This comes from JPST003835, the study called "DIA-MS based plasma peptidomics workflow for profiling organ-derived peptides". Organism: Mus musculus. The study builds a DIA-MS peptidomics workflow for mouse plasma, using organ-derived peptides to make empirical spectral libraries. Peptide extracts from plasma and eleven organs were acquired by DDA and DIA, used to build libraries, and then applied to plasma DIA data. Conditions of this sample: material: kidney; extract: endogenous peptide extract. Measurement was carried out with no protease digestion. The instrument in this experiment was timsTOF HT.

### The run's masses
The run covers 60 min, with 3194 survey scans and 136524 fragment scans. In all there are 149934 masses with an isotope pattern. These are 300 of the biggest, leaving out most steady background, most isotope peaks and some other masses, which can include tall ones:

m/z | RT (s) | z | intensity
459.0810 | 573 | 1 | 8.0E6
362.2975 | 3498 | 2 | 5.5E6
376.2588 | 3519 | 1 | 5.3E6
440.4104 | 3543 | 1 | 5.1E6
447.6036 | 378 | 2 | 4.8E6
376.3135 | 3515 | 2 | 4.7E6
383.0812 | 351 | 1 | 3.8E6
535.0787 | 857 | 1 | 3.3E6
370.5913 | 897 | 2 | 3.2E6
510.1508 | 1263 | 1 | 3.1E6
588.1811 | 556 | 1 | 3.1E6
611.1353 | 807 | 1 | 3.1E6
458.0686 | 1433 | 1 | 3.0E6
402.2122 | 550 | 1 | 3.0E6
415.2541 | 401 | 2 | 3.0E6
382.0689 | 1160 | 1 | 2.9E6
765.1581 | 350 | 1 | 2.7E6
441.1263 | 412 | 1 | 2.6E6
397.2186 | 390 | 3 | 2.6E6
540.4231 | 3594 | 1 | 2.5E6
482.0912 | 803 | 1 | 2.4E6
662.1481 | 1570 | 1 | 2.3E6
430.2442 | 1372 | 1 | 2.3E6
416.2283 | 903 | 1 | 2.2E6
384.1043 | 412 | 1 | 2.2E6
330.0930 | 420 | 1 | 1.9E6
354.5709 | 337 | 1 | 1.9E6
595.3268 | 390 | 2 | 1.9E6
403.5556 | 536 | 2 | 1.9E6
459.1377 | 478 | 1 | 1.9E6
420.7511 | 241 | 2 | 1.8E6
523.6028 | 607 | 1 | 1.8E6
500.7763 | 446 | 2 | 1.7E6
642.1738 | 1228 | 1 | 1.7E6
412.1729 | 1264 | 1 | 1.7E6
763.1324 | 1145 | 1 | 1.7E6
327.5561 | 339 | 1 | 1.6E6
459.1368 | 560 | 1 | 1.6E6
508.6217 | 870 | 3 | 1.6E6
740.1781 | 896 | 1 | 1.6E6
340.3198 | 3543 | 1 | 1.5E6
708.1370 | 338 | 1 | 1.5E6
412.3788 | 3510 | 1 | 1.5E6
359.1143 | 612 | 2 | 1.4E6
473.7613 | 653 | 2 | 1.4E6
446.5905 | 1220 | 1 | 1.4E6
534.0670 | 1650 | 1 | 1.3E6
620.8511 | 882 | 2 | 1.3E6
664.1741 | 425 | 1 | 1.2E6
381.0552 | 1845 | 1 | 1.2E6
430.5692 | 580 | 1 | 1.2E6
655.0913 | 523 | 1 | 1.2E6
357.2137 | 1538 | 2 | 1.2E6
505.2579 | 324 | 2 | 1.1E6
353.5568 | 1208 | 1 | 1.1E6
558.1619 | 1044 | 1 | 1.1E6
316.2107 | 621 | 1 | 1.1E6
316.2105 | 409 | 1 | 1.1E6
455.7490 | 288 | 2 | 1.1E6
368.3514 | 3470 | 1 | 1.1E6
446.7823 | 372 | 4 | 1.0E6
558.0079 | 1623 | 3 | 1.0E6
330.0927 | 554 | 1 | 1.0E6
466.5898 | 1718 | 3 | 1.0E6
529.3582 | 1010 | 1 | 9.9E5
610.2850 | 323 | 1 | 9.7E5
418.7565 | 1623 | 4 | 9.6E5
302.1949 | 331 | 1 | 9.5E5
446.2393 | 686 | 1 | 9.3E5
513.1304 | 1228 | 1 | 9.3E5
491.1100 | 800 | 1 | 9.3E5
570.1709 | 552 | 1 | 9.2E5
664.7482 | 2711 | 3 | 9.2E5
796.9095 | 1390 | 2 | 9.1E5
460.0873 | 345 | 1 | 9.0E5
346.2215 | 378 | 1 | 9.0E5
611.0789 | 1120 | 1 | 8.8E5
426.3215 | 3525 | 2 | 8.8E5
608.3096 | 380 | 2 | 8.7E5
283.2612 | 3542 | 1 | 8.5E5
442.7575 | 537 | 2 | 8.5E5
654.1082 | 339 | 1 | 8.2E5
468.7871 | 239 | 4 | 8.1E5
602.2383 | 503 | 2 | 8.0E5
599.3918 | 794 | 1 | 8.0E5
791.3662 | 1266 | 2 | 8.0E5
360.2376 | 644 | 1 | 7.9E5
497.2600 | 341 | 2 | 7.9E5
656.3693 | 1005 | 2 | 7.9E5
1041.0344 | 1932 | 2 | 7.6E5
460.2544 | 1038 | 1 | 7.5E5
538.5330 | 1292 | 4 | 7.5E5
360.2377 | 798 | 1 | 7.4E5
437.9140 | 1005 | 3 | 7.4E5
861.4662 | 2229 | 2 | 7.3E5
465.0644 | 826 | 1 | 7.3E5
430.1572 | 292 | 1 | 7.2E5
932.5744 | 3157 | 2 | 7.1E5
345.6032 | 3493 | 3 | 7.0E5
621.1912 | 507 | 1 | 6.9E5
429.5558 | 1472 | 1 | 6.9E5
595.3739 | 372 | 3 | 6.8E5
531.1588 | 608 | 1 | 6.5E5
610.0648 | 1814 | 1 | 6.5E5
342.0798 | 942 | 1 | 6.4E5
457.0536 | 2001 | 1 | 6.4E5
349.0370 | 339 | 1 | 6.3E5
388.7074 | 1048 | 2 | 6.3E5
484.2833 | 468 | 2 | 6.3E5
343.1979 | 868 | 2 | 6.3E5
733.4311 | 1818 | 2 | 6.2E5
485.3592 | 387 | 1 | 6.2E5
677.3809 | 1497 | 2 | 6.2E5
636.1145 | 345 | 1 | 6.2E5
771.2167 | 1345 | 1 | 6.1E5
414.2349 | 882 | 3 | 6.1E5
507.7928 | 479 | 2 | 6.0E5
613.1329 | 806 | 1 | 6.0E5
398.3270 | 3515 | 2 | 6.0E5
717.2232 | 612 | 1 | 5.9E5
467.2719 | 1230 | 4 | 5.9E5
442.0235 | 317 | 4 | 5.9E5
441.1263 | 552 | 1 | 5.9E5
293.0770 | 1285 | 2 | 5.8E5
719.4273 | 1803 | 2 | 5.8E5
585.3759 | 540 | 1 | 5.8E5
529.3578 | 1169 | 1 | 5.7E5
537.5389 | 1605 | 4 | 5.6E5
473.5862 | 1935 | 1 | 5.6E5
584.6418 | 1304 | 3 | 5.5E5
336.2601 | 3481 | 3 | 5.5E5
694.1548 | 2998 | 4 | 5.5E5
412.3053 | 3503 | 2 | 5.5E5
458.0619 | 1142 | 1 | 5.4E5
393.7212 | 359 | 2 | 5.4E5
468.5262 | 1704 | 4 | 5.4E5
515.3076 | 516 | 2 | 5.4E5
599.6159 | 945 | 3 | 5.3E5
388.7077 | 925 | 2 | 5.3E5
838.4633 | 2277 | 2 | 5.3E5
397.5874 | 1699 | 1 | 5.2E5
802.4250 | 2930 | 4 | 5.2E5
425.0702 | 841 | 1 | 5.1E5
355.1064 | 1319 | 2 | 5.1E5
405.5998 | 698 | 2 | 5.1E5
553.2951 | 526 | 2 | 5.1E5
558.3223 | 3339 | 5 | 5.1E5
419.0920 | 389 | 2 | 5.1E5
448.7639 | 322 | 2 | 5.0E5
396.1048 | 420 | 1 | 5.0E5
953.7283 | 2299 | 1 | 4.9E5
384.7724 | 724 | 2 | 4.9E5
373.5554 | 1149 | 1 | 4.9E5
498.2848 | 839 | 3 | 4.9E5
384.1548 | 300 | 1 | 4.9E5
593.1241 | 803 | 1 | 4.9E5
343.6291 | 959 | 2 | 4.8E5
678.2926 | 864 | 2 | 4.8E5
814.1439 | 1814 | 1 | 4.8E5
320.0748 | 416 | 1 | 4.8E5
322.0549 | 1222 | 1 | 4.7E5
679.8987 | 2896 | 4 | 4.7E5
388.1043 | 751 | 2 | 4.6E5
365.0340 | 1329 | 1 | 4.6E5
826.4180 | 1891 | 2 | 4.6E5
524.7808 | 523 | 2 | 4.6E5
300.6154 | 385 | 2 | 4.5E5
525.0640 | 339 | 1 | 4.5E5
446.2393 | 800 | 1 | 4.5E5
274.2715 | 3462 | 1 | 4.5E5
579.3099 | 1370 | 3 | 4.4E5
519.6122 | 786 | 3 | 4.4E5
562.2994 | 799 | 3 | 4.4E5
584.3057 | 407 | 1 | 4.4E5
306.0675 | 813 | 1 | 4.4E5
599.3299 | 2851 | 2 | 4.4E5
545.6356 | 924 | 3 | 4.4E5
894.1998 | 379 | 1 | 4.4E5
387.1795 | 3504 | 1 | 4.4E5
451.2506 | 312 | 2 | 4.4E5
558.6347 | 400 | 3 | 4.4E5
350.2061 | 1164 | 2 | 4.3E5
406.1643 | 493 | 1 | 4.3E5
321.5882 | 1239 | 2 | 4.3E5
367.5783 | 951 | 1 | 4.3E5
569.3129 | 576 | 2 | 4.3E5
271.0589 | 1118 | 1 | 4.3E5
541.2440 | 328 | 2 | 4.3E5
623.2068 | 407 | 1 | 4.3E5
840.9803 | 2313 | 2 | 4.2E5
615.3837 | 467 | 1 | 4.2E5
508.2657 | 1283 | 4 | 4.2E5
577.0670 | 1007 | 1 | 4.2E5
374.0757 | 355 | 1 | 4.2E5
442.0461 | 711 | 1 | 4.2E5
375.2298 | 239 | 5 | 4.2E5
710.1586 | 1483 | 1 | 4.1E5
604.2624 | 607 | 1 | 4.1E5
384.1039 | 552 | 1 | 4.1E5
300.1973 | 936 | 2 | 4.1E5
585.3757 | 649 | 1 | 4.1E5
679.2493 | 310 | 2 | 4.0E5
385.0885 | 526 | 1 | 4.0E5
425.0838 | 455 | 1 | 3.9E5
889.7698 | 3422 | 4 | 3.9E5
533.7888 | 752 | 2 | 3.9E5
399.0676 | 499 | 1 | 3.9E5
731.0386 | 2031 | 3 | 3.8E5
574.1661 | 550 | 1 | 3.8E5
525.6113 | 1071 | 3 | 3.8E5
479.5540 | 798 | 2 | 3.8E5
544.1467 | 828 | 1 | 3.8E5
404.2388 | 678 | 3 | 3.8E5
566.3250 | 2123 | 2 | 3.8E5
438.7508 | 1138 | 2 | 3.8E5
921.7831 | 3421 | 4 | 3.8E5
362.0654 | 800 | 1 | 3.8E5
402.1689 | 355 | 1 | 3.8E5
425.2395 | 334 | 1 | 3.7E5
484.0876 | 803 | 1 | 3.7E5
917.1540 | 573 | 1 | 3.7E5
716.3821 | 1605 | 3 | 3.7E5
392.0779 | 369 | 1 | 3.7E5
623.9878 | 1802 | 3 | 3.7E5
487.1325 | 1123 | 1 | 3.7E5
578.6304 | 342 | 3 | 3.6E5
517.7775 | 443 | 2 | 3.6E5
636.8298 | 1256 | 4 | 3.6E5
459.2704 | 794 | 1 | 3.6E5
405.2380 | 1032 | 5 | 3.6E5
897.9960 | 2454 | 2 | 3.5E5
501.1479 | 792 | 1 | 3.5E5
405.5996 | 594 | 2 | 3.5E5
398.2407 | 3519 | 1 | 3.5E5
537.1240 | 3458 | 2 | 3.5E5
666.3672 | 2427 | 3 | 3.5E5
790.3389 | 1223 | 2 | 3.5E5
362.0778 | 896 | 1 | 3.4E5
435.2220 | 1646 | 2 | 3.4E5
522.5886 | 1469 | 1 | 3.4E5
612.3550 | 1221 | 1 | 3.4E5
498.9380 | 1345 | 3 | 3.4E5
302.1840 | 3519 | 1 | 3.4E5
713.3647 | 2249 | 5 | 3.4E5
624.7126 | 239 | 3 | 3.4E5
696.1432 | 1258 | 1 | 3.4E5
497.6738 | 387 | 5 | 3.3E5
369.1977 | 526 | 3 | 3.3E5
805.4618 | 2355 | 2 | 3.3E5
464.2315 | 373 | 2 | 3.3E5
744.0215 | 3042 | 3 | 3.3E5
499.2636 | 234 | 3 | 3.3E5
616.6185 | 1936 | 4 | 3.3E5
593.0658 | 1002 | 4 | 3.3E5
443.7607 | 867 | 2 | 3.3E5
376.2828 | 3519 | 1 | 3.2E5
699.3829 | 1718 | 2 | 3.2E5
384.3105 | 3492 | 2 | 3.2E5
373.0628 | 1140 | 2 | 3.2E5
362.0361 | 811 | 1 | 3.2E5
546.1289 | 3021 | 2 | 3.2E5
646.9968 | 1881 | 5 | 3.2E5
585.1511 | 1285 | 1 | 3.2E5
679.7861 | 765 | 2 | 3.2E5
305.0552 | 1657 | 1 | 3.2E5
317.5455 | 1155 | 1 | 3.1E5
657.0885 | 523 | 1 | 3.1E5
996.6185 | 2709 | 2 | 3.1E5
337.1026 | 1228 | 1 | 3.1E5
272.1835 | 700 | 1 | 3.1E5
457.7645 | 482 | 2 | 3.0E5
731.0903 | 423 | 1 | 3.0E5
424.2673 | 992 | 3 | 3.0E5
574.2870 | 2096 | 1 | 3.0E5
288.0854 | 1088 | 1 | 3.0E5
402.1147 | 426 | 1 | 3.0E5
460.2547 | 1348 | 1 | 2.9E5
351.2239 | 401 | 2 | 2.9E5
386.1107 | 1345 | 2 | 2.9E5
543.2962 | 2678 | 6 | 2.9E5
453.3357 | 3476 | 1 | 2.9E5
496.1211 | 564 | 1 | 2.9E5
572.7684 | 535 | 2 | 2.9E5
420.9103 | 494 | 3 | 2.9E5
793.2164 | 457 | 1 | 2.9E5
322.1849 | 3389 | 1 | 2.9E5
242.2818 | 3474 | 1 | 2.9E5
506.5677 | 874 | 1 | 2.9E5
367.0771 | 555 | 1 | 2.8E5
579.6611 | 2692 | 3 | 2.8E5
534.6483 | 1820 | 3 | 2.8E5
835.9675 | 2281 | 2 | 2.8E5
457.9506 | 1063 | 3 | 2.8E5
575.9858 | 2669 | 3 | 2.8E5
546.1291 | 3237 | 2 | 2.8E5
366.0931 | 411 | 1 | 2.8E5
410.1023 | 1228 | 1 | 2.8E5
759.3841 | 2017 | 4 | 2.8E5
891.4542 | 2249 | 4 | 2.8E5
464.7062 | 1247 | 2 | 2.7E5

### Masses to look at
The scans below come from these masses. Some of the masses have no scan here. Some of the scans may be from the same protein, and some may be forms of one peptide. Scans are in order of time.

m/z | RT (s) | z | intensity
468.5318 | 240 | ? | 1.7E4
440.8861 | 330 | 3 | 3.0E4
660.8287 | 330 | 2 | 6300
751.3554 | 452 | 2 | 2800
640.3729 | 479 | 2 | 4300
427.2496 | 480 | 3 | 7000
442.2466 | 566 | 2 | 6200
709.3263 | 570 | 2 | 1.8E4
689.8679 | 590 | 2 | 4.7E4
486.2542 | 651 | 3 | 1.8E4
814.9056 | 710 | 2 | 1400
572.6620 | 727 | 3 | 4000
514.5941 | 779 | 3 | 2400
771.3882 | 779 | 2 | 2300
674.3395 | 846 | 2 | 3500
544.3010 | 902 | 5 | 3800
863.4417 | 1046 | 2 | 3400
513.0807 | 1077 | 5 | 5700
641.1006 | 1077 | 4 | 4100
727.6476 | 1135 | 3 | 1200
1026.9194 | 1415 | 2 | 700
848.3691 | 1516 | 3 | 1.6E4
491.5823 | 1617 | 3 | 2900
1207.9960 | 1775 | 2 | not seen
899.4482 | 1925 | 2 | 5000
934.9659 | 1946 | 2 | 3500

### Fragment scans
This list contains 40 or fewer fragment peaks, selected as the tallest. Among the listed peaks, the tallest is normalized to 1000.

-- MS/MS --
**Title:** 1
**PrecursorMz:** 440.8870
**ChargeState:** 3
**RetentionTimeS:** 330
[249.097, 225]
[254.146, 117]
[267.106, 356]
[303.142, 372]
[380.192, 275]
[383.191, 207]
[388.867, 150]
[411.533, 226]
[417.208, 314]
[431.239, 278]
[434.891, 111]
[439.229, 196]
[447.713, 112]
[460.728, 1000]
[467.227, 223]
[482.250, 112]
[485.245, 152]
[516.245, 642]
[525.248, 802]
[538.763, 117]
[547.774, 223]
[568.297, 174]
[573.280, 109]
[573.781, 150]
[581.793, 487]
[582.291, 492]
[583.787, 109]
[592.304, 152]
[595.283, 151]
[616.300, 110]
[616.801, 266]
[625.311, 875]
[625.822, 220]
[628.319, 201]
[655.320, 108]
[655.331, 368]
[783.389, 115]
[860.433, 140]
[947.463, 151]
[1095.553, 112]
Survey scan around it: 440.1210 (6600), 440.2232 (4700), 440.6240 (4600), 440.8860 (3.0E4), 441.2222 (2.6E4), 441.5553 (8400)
Ions assigned: b3-H2O (254.146), y2 (303.142), internal LEH (380.192), b4-H2O (383.191), y10 3+ (417.208), y3 (431.239), y7 2+ (460.728), internal SLEH (467.227), y8-H2O 2+ (516.245), y8 2+ (525.248), y4 (568.297), y9-NH3 2+ (573.280), y9-NH3 2+ isotope (573.781), y9 2+ (581.793), y9 2+ isotope (582.291), y10-H2O 2+ (616.300), y10 2+ (625.311), y5 (655.331), y6 (783.389)
First choice: ASLEHQSHKFH [99%]
Protein: Osteopontin (Spp1, P10923)

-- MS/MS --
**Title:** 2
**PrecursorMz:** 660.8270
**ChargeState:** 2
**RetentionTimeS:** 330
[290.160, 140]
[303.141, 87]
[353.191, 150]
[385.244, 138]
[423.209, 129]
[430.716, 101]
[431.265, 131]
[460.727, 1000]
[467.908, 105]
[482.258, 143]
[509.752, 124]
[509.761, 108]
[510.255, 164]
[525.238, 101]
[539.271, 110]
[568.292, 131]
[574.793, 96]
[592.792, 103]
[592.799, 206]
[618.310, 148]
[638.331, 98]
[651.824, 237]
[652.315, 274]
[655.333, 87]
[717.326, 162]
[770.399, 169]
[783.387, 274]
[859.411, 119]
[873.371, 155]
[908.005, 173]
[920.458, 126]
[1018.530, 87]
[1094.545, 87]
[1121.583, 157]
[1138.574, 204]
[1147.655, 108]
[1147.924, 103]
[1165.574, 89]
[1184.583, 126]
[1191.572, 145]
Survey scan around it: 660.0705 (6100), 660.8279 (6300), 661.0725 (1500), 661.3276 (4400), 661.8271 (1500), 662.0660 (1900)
Same neutral mass as scan 1, at another charge and at about the same time. Recurring here: that scan's y2, y4, y5, y6 and y7 2+.
Ions assigned: y2 (303.141), internal SHK (353.191), y7 2+ (460.727), b9 2+ (509.761), y4 (568.292), parent-H2O 2+ (651.824), parent-NH3 2+ (652.315), y5 (655.333), y6 (783.387), b8-NH3 (873.371), y7 (920.458), b10 (1165.574)
First choice: ASLEHQSHKFH [99%]
Protein: Osteopontin (Spp1, P10923)

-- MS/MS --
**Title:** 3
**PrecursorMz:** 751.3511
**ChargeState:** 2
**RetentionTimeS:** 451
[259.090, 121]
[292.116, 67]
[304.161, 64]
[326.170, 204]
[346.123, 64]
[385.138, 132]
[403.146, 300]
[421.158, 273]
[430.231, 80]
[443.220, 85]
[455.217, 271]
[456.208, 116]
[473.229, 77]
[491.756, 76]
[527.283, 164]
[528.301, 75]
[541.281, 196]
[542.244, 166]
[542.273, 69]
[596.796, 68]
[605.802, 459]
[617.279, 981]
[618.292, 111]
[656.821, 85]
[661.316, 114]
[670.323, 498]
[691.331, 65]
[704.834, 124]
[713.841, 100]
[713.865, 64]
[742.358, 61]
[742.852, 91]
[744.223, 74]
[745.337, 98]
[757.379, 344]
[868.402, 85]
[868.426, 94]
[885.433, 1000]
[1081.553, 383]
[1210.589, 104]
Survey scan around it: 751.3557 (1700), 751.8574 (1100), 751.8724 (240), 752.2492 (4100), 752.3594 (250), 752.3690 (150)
Ions assigned: y3 (292.116), internal PVE (326.170), internal EES (346.123), y4-H2O (403.146), y4 (421.158), b4 (430.231), b8 2+ (443.220), internal PVEE (455.217), internal PTEQ (456.208), b5 (527.283), b10 2+ (541.281), internal PVEES (542.244), b11-H2O 2+ (596.796), b11 2+ (605.802), y6 (617.279), b12-H2O 2+ (661.316), b12 2+ (670.323), b13-H2O 2+ (704.834), b13 2+ (713.841), parent-H2O 2+ (742.358), y7 (745.337), b7 (757.379), b8-NH3 (868.402), b8 (885.433), b10 (1081.553), b11 (1210.589)
First choice: ATEKPTEQPVEESG [99%]
Protein: Malonate--CoA ligase ACSF3, mitochondrial (Acsf3, Q3URE1)

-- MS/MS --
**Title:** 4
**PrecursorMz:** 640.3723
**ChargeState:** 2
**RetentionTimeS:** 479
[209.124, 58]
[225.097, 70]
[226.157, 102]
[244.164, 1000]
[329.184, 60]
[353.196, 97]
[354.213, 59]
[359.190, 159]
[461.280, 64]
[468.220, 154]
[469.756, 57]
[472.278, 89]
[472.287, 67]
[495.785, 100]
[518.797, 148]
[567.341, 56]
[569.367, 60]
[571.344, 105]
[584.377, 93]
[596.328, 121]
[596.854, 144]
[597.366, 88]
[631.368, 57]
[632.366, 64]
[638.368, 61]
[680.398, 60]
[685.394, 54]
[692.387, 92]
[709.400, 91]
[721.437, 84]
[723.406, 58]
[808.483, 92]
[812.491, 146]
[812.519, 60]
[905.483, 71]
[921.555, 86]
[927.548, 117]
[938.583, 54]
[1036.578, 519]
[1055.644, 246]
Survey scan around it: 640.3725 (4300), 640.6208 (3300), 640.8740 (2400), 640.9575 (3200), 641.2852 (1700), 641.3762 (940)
Ions assigned: b2 (225.097), y2-H2O (226.157), y2 (244.164), b3 (353.196), y3 (359.190), b8 2+ (461.280), b4 (468.220), y4 (472.278), b9 2+ (518.797), y5 (571.344), y10 2+ (596.854), parent-H2O 2+ (631.368), b6 (709.400), b7 (808.483), y7 (812.519), b8 (921.555), y8 (927.548), b9 (1036.578), y9 (1055.644)
First choice: SHKDKLVLDPK [99%]
Protein: Osteopontin (Spp1, P10923)

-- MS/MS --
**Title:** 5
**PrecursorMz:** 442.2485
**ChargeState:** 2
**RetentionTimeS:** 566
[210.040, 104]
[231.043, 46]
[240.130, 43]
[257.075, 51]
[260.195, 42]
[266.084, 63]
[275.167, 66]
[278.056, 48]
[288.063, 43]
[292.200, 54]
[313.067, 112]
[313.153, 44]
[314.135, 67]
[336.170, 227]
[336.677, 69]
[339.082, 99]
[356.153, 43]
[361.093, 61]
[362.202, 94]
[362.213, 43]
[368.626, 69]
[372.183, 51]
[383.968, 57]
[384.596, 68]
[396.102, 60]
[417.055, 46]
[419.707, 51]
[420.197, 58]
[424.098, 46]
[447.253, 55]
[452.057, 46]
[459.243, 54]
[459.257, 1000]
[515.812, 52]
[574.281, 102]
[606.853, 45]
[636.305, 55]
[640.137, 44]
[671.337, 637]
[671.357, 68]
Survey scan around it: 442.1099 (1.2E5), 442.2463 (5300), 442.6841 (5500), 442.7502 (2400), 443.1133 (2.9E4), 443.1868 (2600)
Ions assigned: y2 (275.167), b3-H2O (292.200), y6 2+ (336.170), y3 (362.202), y4 (459.257), y5 (574.281), y6 (671.337)
First choice: LVPDPSQK [95%]
Protein: Osteopontin (Spp1, P10923)

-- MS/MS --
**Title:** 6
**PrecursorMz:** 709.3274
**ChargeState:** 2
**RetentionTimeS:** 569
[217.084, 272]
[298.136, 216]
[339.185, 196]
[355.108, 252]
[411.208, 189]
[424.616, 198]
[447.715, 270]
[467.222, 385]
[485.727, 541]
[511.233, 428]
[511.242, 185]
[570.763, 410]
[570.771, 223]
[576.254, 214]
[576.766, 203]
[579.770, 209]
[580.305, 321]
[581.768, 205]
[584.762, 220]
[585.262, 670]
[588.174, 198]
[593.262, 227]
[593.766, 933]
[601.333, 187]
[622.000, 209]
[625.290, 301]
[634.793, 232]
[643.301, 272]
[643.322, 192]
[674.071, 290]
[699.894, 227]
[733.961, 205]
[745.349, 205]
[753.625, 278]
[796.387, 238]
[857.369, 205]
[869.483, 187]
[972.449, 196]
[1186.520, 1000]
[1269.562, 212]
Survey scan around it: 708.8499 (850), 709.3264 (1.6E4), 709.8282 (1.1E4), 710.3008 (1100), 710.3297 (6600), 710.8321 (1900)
Ions assigned: b4 (467.222), b9 2+ (485.727), b5 (580.305), b11-H2O 2+ (584.762), b11 2+ (593.766), b12 2+ (643.301), b7 (796.387), b11 (1186.520)
First choice: ISHELESSSSEVN [90%]
Protein: Osteopontin (Spp1, P10923)

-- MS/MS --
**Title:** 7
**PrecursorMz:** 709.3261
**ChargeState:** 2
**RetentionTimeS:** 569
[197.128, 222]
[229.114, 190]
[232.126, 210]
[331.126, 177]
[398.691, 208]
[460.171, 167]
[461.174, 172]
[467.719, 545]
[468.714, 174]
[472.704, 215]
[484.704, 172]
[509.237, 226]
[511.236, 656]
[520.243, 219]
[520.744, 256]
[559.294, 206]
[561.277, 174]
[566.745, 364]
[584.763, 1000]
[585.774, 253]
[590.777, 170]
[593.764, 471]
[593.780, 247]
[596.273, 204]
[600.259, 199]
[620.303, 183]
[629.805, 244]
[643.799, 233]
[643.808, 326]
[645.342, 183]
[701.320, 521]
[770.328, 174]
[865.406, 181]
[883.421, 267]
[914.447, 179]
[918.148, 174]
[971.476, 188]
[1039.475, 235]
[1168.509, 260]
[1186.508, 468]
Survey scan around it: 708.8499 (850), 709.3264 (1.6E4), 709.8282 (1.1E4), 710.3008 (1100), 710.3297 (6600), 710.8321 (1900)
Ions assigned: y2 (232.126), b7 2+ (398.691), b11-H2O 2+ (584.763), b11 2+ (593.764), y11-H2O 2+ (600.259), b8-H2O (865.406), b8 (883.421), b10-H2O (1039.475), b11-H2O (1168.509), b11 (1186.508)
First choice: ISHELESSSSEVN [40%]; or none of these [60%]
Protein: Osteopontin (Spp1, P10923), if the peptide is right

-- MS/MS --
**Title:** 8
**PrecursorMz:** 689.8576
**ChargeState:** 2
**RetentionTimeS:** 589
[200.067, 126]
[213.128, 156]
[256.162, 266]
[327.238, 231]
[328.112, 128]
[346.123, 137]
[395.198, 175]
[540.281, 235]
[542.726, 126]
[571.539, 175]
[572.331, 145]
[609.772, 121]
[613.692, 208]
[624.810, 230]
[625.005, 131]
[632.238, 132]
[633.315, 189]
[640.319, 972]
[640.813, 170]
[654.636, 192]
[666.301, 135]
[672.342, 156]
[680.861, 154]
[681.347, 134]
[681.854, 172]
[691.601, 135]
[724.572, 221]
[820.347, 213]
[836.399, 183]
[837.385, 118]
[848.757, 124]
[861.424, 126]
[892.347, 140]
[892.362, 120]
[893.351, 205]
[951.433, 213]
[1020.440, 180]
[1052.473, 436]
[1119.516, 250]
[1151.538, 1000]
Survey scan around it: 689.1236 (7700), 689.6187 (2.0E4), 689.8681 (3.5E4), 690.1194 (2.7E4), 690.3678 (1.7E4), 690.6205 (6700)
Ions assigned: b3 (327.238), internal SEE-H2O (328.112), internal SEE (346.123), y12 2+ (640.319), parent-NH3 2+ (681.347), parent-NH3 2+ isotope (681.854), y8 (836.399), b9 (861.424), y9 (951.433), y10 (1052.473), b11 (1119.516), y11 (1151.538)
First choice: VKVTDSGSSEEKL [99%]
Protein: Osteopontin (Spp1, P10923)

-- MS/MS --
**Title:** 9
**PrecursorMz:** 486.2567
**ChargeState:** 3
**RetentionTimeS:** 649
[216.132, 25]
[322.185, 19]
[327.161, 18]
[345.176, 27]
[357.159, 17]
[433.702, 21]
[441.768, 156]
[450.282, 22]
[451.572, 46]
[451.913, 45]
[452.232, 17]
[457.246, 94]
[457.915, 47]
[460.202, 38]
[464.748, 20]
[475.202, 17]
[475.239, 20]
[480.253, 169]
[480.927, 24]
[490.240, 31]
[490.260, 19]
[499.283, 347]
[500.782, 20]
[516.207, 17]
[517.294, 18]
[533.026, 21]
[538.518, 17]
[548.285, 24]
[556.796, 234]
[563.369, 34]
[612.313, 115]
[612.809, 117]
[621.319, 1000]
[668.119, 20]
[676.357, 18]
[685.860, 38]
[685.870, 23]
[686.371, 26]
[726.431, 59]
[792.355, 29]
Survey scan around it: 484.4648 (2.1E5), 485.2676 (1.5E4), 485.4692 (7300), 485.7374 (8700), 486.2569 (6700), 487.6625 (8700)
Ions assigned: b2 (216.132), y2 (322.185), b3-H2O (327.161), b3 (345.176), b6-H2O 2+ (357.159), y6 2+ (441.768), y3 (450.282), y10 3+ (457.246), b4 (460.202), parent-H2O 3+ (480.253), y7 2+ (499.283), internal EDDR (516.207), y8-NH3 2+ (548.285), y8 2+ (556.796), y4 (563.369), y9-H2O 2+ (612.313), y9-NH3 2+ (612.809), y9 2+ (621.319), y10-H2O 2+ (676.357), y5 (726.431)
First choice: SKEDDRYLKFR [99%]
Protein: Osteopontin (Spp1, P10923)

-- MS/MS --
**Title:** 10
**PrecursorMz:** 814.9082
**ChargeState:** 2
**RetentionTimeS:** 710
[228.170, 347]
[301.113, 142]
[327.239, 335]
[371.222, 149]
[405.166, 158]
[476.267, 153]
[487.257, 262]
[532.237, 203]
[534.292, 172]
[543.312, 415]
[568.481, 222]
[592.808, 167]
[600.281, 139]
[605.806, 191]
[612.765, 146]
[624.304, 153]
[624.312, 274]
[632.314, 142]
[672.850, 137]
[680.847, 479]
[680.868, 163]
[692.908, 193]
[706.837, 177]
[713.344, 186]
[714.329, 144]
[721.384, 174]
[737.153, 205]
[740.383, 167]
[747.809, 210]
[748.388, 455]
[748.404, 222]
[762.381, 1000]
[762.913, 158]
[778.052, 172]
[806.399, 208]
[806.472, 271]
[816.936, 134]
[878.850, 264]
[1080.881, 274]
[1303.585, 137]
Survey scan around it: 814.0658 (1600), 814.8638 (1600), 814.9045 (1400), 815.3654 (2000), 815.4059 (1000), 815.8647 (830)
Ions assigned: b2 (228.170), b3 (327.239), internal EKLY (534.292), b5 (543.312), b12 2+ (624.312), b13 2+ (680.847), b14 2+ (762.381), parent-NH3 2+ (806.399)
First choice: VKVTDSGSSEEKLYS [90%]
Protein: Osteopontin (Spp1, P10923)

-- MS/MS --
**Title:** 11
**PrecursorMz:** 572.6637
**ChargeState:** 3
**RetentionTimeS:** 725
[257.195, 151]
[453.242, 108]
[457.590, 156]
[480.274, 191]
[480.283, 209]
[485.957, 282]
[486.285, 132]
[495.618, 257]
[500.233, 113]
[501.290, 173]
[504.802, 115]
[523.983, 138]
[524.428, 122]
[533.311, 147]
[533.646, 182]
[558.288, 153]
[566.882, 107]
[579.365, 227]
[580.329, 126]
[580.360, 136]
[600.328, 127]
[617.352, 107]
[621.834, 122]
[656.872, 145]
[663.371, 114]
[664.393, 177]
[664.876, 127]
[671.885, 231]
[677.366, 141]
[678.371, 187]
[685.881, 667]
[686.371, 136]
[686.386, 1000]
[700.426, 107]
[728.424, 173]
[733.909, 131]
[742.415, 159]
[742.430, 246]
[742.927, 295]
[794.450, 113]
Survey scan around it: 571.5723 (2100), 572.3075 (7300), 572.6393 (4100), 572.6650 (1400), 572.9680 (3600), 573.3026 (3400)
Ions assigned: b2 (257.195), b8 2+ (453.242), y9-H2O 2+ (504.802), b11 2+ (617.352), y12 2+ (656.872), b12-NH3 2+ (677.366), b12 2+ (685.881), b12 2+ isotope (686.386), b13-NH3 2+ (733.909), b13 2+ (742.430), b13 2+ isotope (742.927), y14 2+ (794.450)
First choice: KKFAQSTNLKSHILT [99%]
Protein: Transcriptional repressor protein YY1 (Yy1, Q00899) (or a close relative)

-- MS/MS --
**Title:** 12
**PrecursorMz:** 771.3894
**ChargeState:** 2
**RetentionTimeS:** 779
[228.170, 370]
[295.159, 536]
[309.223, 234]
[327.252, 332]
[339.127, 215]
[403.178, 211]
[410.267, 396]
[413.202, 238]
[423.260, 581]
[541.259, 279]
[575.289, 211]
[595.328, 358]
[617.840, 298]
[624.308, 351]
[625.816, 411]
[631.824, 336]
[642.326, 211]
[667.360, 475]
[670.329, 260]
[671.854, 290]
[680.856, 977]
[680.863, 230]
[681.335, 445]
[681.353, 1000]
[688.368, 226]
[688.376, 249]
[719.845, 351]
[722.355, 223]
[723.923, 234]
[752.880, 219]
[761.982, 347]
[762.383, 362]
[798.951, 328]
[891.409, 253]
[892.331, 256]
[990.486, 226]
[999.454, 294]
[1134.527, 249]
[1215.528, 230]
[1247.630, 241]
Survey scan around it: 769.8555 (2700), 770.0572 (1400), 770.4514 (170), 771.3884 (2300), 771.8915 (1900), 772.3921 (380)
Compared with scan 10, the neutral mass is about 87.04 Da lighter. Shared peaks include scan 10's b2, b12 2+ and b13 2+.
Ions assigned: b2 (228.170), b3-H2O (309.223), y3 (423.260), b12 2+ (624.308), b7-NH3 (670.329), b13-H2O 2+ (671.854), b13 2+ (680.856), y5 (681.353), parent-H2O 2+ (762.383), b10 (990.486), y9 (999.454), y11 (1215.528), b12 (1247.630)
First choice: VKVTDSGSSEEKLY [99%]
Protein: Osteopontin (Spp1, P10923)

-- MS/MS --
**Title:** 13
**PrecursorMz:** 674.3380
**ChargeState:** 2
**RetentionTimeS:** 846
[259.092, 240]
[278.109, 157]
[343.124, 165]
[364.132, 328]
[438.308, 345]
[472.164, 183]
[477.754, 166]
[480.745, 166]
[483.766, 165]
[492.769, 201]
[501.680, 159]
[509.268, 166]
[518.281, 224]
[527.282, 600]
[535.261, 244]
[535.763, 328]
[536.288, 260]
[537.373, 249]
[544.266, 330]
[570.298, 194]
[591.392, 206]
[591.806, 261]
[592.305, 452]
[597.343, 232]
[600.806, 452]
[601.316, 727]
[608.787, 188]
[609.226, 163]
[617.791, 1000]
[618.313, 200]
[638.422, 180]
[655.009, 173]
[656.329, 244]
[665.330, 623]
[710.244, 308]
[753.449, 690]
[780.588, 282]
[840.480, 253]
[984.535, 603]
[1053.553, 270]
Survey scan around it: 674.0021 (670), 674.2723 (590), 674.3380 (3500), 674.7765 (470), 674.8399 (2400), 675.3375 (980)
Ions assigned: y2-H2O (259.092), y3 (364.132), b4 (438.308), b10-H2O 2+ (483.766), b10 2+ (492.769), b11-H2O 2+ (527.282), b11 2+ (536.288), b5 (537.373), b12-H2O 2+ (591.806), b12 2+ (600.806), y12-H2O 2+ (608.787), y12 2+ (617.791), b6 (638.422), parent-H2O 2+ (665.330), y7 (710.244), b7 (753.449), b8 (840.480), b10 (984.535), b11-H2O (1053.553)
First choice: LPVKVTDSGSSEE [99%]
Protein: Osteopontin (Spp1, P10923)

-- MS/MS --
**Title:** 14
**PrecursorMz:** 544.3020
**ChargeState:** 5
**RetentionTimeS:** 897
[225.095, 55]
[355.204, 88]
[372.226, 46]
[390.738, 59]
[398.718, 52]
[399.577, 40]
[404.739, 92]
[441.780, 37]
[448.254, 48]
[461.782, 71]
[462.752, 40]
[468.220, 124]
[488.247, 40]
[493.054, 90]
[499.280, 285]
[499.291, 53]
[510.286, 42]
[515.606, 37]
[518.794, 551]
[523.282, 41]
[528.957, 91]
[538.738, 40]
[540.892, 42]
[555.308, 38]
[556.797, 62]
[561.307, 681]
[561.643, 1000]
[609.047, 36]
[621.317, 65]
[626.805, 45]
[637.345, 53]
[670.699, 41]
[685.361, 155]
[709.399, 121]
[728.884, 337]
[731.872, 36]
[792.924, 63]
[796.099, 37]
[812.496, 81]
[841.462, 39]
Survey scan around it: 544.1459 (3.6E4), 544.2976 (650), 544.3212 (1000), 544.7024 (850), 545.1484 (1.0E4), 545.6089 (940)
Compared with scan 9, the neutral mass is about 1260.73 Da heavier. Recurring here: scan 9's y7 2+, y8 2+ and y9 2+.
Ions assigned: b2 (225.095), b6 2+ (355.204), internal KDK (372.226), b7 2+ (404.739), b4 (468.220), y7 2+ (499.280), b9-NH3 2+ (510.286), b9 2+ (518.794), y12 3+ (528.957), parent-NH3 5+ (540.892), y8 2+ (556.797), y13 3+ (561.307), y13 3+ isotope (561.643), y9 2+ (621.317), y15 3+ (637.345), y10 2+ (685.361), b6 (709.399), y11 2+ (728.884), y12 2+ (792.924), y13 2+ (841.462)
First choice: SHKDKLVLDPKSKEDDRYLKFR [99%]
Protein: Osteopontin (Spp1, P10923)

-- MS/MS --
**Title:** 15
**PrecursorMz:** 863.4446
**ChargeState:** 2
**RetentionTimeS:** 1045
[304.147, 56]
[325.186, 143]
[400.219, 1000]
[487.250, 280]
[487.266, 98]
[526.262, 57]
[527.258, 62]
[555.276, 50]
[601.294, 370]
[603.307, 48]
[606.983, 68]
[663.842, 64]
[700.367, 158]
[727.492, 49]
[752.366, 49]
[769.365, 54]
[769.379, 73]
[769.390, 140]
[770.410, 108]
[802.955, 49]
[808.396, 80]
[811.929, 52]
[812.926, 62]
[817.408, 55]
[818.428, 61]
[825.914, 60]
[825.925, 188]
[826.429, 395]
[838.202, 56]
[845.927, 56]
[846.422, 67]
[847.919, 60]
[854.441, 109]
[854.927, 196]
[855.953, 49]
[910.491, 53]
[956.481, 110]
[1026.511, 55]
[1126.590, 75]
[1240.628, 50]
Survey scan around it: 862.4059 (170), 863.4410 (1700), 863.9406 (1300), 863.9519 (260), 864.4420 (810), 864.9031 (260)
Ions assigned: internal PNL (325.186), y4 (400.219), y5 (487.250), internal PSEIQ (555.276), y6 (601.294), b12 2+ (663.842), y7 (700.367), b14 2+ (769.379), b7 (770.410), b15-NH3 2+ (817.408), b15 2+ (825.925), parent-H2O 2+ (854.441), parent-NH3 2+ (854.927), y9 (956.481), b9 (1026.511)
First choice: SQKPSEIQQVNSPNLG [90%]
Protein: Palladin (Palld, Q9ET54)

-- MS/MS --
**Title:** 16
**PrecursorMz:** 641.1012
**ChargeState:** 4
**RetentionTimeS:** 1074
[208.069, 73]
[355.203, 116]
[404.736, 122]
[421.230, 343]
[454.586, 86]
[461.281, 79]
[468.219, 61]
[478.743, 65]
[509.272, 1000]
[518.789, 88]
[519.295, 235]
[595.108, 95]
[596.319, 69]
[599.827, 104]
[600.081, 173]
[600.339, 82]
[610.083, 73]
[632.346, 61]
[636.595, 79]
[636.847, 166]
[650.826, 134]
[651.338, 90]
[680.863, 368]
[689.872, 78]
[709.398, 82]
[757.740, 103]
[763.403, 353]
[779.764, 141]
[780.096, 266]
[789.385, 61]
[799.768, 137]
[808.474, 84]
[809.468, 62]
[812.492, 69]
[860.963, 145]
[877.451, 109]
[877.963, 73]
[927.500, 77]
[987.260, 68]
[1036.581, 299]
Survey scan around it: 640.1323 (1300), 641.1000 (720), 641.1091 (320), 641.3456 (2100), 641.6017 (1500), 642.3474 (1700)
Compared with scan 14, the neutral mass is about 156.10 Da lighter. Shared peaks include that scan's b4, b6, b6 2+, b7 2+ and b9 2+. Shifted by that mass, divided by the ion's charge: that scan's y7 2+ to 421.230 (y6 2+ here), y8 2+ to 478.743 (y7 2+ here), y11 2+ to 650.826 (y10 2+ here), y13 2+ to 763.403 (y12 2+ here), y13 3+ to 509.272 (y12 3+ here).
Ions assigned: b6 2+ (355.203), b7 2+ (404.736), y6 2+ (421.230), b8 2+ (461.281), b4 (468.219), y7 2+ (478.743), y12 3+ (509.272), b9 2+ (518.789), b5 (596.319), parent-H2O 4+ (636.595), parent-NH3 4+ (636.847), y10 2+ (650.826), b6 (709.398), y12 2+ (763.403), y19 3+ (779.764), y19 3+ isotope (780.096), b7 (808.474), b15 2+ (860.963), y14 2+ (877.451), b9 (1036.581)
First choice: SHKDKLVLDPKSKEDDRYLKF [99%]
Protein: Osteopontin (Spp1, P10923)

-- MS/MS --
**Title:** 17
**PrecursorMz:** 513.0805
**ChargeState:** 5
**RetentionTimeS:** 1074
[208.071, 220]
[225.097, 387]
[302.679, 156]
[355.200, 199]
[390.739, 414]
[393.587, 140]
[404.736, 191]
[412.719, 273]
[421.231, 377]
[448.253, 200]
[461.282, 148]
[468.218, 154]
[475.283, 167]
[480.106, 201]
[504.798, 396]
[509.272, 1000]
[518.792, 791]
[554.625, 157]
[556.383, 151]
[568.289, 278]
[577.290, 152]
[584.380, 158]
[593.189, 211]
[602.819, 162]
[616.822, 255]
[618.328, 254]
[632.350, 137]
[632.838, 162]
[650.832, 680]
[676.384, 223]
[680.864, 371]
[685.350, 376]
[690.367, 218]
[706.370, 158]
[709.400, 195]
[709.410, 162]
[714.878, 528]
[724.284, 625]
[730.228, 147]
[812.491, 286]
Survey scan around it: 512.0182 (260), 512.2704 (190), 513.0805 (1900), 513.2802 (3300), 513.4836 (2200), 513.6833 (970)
Same neutral mass as scan 16, at another charge and at about the same time. Shared peaks include scan 16's b6, b6 2+, b7 2+, b8 2+, b9 2+, y6 2+, y10 2+ and y12 3+.
Ions assigned: b2 (225.097), b6 2+ (355.200), b7 2+ (404.736), y6-NH3 2+ (412.719), y6 2+ (421.231), b8 2+ (461.282), b4 (468.218), y12 3+ (509.272), b9 2+ (518.792), y15 3+ (618.328), y10 2+ (650.832), internal PKSKED (685.350), y11-NH3 2+ (706.370), b6 (709.400), y11 2+ (714.878)
First choice: SHKDKLVLDPKSKEDDRYLKF [90%]
Protein: Osteopontin (Spp1, P10923)

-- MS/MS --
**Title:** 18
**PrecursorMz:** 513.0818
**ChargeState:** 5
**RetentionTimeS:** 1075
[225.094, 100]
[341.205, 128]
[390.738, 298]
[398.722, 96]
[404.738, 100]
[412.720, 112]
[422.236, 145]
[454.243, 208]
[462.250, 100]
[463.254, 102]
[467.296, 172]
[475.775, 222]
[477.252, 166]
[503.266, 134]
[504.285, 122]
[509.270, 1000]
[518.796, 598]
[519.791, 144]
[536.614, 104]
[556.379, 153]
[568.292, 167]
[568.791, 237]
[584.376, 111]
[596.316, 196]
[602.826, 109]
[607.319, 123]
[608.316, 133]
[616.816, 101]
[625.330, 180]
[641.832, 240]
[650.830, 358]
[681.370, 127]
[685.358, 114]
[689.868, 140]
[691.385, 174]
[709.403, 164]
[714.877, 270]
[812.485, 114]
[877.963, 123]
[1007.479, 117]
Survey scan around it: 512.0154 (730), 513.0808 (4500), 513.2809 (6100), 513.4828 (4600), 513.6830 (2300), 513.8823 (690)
The same neutral mass as scan 16, in a different charge state and at about the same time. Recurring here: scan 16's b5, b6, b7 2+, b9 2+, y10 2+ and y12 3+.
Ions assigned: b2 (225.094), b7 2+ (404.738), y6-NH3 2+ (412.720), y12 3+ (509.270), b9 2+ (518.796), b5 (596.316), y9 2+ (607.319), y10-H2O 2+ (641.832), y10 2+ (650.830), b6-H2O (691.385), b6 (709.403), y11 2+ (714.877)
First choice: SHKDKLVLDPKSKEDDRYLKF [90%]
Protein: Osteopontin (Spp1, P10923)

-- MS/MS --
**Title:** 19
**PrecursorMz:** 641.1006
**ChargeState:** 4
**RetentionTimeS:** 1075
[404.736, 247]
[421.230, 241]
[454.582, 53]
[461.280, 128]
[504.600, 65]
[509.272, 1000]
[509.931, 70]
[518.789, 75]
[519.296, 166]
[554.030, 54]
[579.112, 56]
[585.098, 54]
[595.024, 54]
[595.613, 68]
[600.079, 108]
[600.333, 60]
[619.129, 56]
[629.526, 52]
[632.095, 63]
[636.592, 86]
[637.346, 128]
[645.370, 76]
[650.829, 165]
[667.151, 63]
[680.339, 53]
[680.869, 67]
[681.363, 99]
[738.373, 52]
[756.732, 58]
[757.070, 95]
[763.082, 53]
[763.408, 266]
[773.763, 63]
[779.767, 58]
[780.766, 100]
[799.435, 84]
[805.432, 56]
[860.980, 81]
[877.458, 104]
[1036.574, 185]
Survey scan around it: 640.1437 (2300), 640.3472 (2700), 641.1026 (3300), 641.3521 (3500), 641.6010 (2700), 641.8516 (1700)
Same neutral mass as scan 18, in a different charge state and at about the same time. The peaks in common include scan 18's b7 2+, b9 2+, y10 2+ and y12 3+.
Ions assigned: b7 2+ (404.736), y6 2+ (421.230), b8 2+ (461.280), y12 3+ (509.272), b9 2+ (518.789), parent-H2O 4+ (636.592), y10 2+ (650.829), b19 3+ (756.732), b19 3+ isotope (757.070), y12 2+ (763.408), y19 3+ (779.767), b20 3+ (799.435), b15 2+ (860.980), y14 2+ (877.458), b9 (1036.574)
First choice: SHKDKLVLDPKSKEDDRYLKF [90%]
Protein: Osteopontin (Spp1, P10923)

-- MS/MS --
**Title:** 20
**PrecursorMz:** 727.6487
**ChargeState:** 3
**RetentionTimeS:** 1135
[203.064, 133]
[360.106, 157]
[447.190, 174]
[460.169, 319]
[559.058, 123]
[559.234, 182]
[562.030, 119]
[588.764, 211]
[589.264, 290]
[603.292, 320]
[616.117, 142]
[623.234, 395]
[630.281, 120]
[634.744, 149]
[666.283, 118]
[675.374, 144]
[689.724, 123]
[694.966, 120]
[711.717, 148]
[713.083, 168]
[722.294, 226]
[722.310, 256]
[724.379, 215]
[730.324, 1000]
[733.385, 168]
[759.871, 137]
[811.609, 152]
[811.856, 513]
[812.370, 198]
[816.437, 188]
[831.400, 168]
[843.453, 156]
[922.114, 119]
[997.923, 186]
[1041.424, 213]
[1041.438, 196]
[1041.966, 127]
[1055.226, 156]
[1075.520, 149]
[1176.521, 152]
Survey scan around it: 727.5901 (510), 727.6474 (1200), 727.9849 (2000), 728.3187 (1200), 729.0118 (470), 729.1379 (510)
Ions assigned: internal DED (360.106), internal YPDA (447.190), internal SDEQ (460.169), b5 (559.234), y10 2+ (588.764), y10 2+ isotope (589.264), y5 (603.292), b6 (722.294), y13 2+ (730.324), y14 2+ (811.856), y7 (831.400), y17 2+ (997.923), y18 2+ (1041.438), y10 (1176.521)
First choice: VSDEQYPDATDEDLTSHMK [90%]
Protein: Osteopontin (Spp1, P10923)

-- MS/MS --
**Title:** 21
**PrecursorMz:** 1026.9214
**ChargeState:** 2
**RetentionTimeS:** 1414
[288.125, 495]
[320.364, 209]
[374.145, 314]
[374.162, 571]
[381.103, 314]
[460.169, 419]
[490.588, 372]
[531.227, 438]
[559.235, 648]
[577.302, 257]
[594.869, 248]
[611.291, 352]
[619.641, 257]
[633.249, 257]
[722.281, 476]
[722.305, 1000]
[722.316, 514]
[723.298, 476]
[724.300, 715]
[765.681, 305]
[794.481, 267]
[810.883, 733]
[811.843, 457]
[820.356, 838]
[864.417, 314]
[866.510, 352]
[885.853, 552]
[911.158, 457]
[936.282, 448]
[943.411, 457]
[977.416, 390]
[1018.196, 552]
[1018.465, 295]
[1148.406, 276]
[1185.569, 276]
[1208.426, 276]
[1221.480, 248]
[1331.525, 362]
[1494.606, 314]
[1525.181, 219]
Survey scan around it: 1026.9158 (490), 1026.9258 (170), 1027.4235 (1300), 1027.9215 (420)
Ions assigned: y3 (374.145), b5 (559.235), b6 (722.305), y14 2+ (811.843), b11 (1221.480), y12 (1331.525), y13 (1494.606)
First choice: VSDEQYPDATDEDLTSHM [90%]
Protein: Osteopontin (Spp1, P10923)

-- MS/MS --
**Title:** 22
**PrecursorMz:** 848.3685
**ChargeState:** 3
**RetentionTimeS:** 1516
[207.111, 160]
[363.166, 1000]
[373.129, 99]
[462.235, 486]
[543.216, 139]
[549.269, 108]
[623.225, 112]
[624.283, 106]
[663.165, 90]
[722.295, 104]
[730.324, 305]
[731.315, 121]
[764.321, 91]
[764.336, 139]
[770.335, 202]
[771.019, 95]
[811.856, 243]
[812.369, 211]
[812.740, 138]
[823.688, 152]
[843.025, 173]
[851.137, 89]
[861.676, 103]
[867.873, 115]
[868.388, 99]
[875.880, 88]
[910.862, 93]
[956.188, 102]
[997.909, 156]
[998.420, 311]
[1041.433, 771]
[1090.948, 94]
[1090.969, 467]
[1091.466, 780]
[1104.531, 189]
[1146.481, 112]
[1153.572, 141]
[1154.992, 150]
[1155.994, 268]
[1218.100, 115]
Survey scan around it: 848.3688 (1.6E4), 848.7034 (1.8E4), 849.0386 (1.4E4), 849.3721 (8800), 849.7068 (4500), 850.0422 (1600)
Compared with scan 20, the neutral mass is about 362.16 Da heavier. Recurring here: that scan's y13 2+, y14 2+, y17 2+ and y18 2+.
Ions assigned: a2 (207.111), b3 (363.166), b4 (462.235), b5 (549.269), y11 2+ (624.283), y13 2+ (730.324), y20 3+ (770.335), y14 2+ (811.856), y15 2+ (875.880), y17 2+ (997.909), y17 2+ isotope (998.420), y18 2+ (1041.433), y19 2+ (1090.969), y19 2+ isotope (1091.466), y20-NH3 2+ (1146.481), y20 2+ (1154.992)
First choice: SFQVSDEQYPDATDEDLTSHMK [90%]
Protein: Osteopontin (Spp1, P10923)

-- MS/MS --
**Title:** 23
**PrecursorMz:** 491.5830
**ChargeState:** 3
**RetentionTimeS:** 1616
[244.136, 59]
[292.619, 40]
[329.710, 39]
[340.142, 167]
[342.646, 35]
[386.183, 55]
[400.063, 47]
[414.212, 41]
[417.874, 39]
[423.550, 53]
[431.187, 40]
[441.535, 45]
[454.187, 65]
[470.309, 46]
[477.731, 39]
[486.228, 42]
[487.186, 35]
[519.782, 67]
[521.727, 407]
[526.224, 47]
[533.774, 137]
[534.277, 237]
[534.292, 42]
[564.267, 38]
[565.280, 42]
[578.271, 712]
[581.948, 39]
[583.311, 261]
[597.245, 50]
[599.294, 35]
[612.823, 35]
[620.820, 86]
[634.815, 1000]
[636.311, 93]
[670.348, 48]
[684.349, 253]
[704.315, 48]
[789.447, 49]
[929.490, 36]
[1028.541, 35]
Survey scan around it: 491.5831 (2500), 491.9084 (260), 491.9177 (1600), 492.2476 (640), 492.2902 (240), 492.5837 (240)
Ions assigned: b3 (340.142), b6 2+ (342.646), internal SRLL (470.309), b9 2+ (521.727), b4 (526.224), b10 2+ (578.271), b11 2+ (634.815), b12 2+ (684.349), y7 (789.447)
First choice: AMHWGTDSRLLVS [99%]
Protein: Guanine nucleotide-binding protein G(I)/G(S)/G(T) subunit beta-2 (Gnb2, P62880) (or a close relative)

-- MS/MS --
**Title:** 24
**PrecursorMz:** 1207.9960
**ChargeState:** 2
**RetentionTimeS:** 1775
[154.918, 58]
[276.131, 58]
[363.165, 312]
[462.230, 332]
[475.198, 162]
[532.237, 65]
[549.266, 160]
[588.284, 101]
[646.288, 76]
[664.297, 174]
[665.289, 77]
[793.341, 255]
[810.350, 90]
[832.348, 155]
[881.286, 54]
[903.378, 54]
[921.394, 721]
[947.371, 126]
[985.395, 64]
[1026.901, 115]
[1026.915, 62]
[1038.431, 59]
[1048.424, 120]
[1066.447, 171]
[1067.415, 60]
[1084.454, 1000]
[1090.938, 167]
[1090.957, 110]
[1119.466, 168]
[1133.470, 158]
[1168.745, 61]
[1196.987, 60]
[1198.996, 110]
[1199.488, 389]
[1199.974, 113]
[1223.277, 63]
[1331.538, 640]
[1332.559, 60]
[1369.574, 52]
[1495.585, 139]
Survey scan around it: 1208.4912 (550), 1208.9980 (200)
Against scan 22, the neutral mass is about 128.11 Da lighter. The peaks in common include scan 22's b3, b4 and b5. Moved by the same mass, divided by the ion's charge: that scan's y19 2+ to 1026.915 (y18 2+ here), y20 2+ to 1090.957 (y19 2+ here).
Ions assigned: internal FQ (276.131), b3 (363.165), b4 (462.230), y4 (475.198), b5-NH3 (532.237), b5 (549.266), y5 (588.284), b6-H2O (646.288), b6 (664.297), b7 (793.341), y7 (832.348), b8-H2O (903.378), b8 (921.394), y8 (947.371), y18 2+ (1026.915), y9 (1048.424), b9-H2O (1066.447), b9-NH3 (1067.415), b9 (1084.454), y19 2+ (1090.957), y10 (1119.466), b20 2+ (1133.470), parent-H2O 2+ (1198.996), parent-NH3 2+ (1199.488), y12 (1331.538)
First choice: SFQVSDEQYPDATDEDLTSHM [99%]
Protein: Osteopontin (Spp1, P10923)

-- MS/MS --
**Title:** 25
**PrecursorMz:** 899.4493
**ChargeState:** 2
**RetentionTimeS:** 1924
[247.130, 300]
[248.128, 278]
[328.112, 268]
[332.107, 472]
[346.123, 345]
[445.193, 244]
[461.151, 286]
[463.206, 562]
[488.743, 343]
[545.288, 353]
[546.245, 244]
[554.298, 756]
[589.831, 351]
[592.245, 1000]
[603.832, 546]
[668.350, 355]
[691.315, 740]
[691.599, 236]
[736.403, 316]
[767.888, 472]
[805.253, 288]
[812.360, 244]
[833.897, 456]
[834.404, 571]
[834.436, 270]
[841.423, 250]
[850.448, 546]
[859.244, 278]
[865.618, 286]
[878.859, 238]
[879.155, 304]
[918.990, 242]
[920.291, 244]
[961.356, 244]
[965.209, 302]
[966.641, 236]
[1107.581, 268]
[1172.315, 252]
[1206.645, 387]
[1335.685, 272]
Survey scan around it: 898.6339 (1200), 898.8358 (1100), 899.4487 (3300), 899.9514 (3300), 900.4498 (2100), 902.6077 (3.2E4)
Ions assigned: y2 (247.130), internal ESE-H2O (328.112), internal SED (332.107), internal ESE (346.123), y4-H2O (445.193), internal ESED (461.151), y4 (463.206), b10-H2O 2+ (488.743), b11-H2O 2+ (545.288), b11 2+ (554.298), y5 (592.245), b12 2+ (603.832), b13 2+ (668.350), y6 (691.315), b7 (736.403), b16 2+ (833.897), b16 2+ isotope (834.404), b8 (850.448), b11 (1107.581), b12 (1206.645), b13 (1335.685)
First choice: SPSHLTLNSGLVESEDL [90%]
Protein: Palladin (Palld, Q9ET54)

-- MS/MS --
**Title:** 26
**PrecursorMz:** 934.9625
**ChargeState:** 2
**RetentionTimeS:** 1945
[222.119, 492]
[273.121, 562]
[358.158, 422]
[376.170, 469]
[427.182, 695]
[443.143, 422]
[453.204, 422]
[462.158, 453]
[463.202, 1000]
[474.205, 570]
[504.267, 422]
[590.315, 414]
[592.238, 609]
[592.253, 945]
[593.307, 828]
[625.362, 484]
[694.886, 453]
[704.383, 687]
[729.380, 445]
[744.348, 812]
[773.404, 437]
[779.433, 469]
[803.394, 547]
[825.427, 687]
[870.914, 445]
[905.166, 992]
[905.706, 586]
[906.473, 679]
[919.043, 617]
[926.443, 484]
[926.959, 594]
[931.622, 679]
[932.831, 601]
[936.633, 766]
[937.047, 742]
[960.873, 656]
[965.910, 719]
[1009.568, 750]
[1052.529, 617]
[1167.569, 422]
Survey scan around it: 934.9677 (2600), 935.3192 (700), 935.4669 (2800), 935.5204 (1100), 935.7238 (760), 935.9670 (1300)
Ions assigned: y3-H2O (358.158), y3 (376.170), y4 (463.202), y5 (592.253), b6 (593.307), b16-NH3 2+ (803.394), parent-NH3 2+ (926.443)
First choice: ASPSHLTLNSGLVESEDL [60%]; or none of these [40%]
Protein: Palladin (Palld, Q9ET54), if the peptide is right

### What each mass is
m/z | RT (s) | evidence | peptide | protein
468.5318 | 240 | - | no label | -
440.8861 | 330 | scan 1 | ASLEHQSHKFH | Spp1
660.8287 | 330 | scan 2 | ASLEHQSHKFH | Spp1
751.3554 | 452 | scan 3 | ATEKPTEQPVEESG | Acsf3
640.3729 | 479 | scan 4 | SHKDKLVLDPK | Spp1
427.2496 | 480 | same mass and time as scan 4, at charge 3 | SHKDKLVLDPK | Spp1
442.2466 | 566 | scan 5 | LVPDPSQK | Spp1
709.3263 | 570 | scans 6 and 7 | ISHELESSSSEVN | Spp1
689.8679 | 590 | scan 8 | VKVTDSGSSEEKL | Spp1
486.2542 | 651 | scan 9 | SKEDDRYLKFR | Spp1
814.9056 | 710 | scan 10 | VKVTDSGSSEEKLYS | Spp1
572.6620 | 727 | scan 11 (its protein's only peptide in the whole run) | KKFAQSTNLKSHILT | Yy1 (or a close relative) (rests on one peptide)
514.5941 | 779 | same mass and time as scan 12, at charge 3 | VKVTDSGSSEEKLY | Spp1
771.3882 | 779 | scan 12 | VKVTDSGSSEEKLY | Spp1
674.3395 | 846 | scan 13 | LPVKVTDSGSSEE | Spp1
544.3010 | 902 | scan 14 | SHKDKLVLDPKSKEDDRYLKFR | Spp1
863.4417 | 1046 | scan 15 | SQKPSEIQQVNSPNLG | Palld
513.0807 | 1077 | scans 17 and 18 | SHKDKLVLDPKSKEDDRYLKF | Spp1
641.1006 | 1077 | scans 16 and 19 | SHKDKLVLDPKSKEDDRYLKF | Spp1
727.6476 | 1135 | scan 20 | VSDEQYPDATDEDLTSHMK | Spp1
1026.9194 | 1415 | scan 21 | VSDEQYPDATDEDLTSHM | Spp1
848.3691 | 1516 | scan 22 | SFQVSDEQYPDATDEDLTSHMK | Spp1
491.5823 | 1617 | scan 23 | AMHWGTDSRLLVS | Gnb2 (or a close relative)
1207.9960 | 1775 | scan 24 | SFQVSDEQYPDATDEDLTSHM | Spp1
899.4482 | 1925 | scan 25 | SPSHLTLNSGLVESEDL | Palld
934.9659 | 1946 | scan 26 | ASPSHLTLNSGLVESEDL (uncertain) | Palld, if the peptide is right

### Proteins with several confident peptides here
- Scans 1, 2, 4, 5, 6, 8, 9, 10, 12, 13, 14, 16, 17, 18, 19, 20, 21, 22 and 24: 15 peptides of Osteopontin (Spp1, P10923). These scans cover residues 17-33, 43-50, 158-179 and 249-294 of its 294 residues. Scan 7 may belong here too.
- Scans 15 and 25: 2 peptides of Palladin (Palld, Q9ET54). These scans cover residues 585-600 and 1392-1408 of its 1408 residues. Scan 26 may belong here too.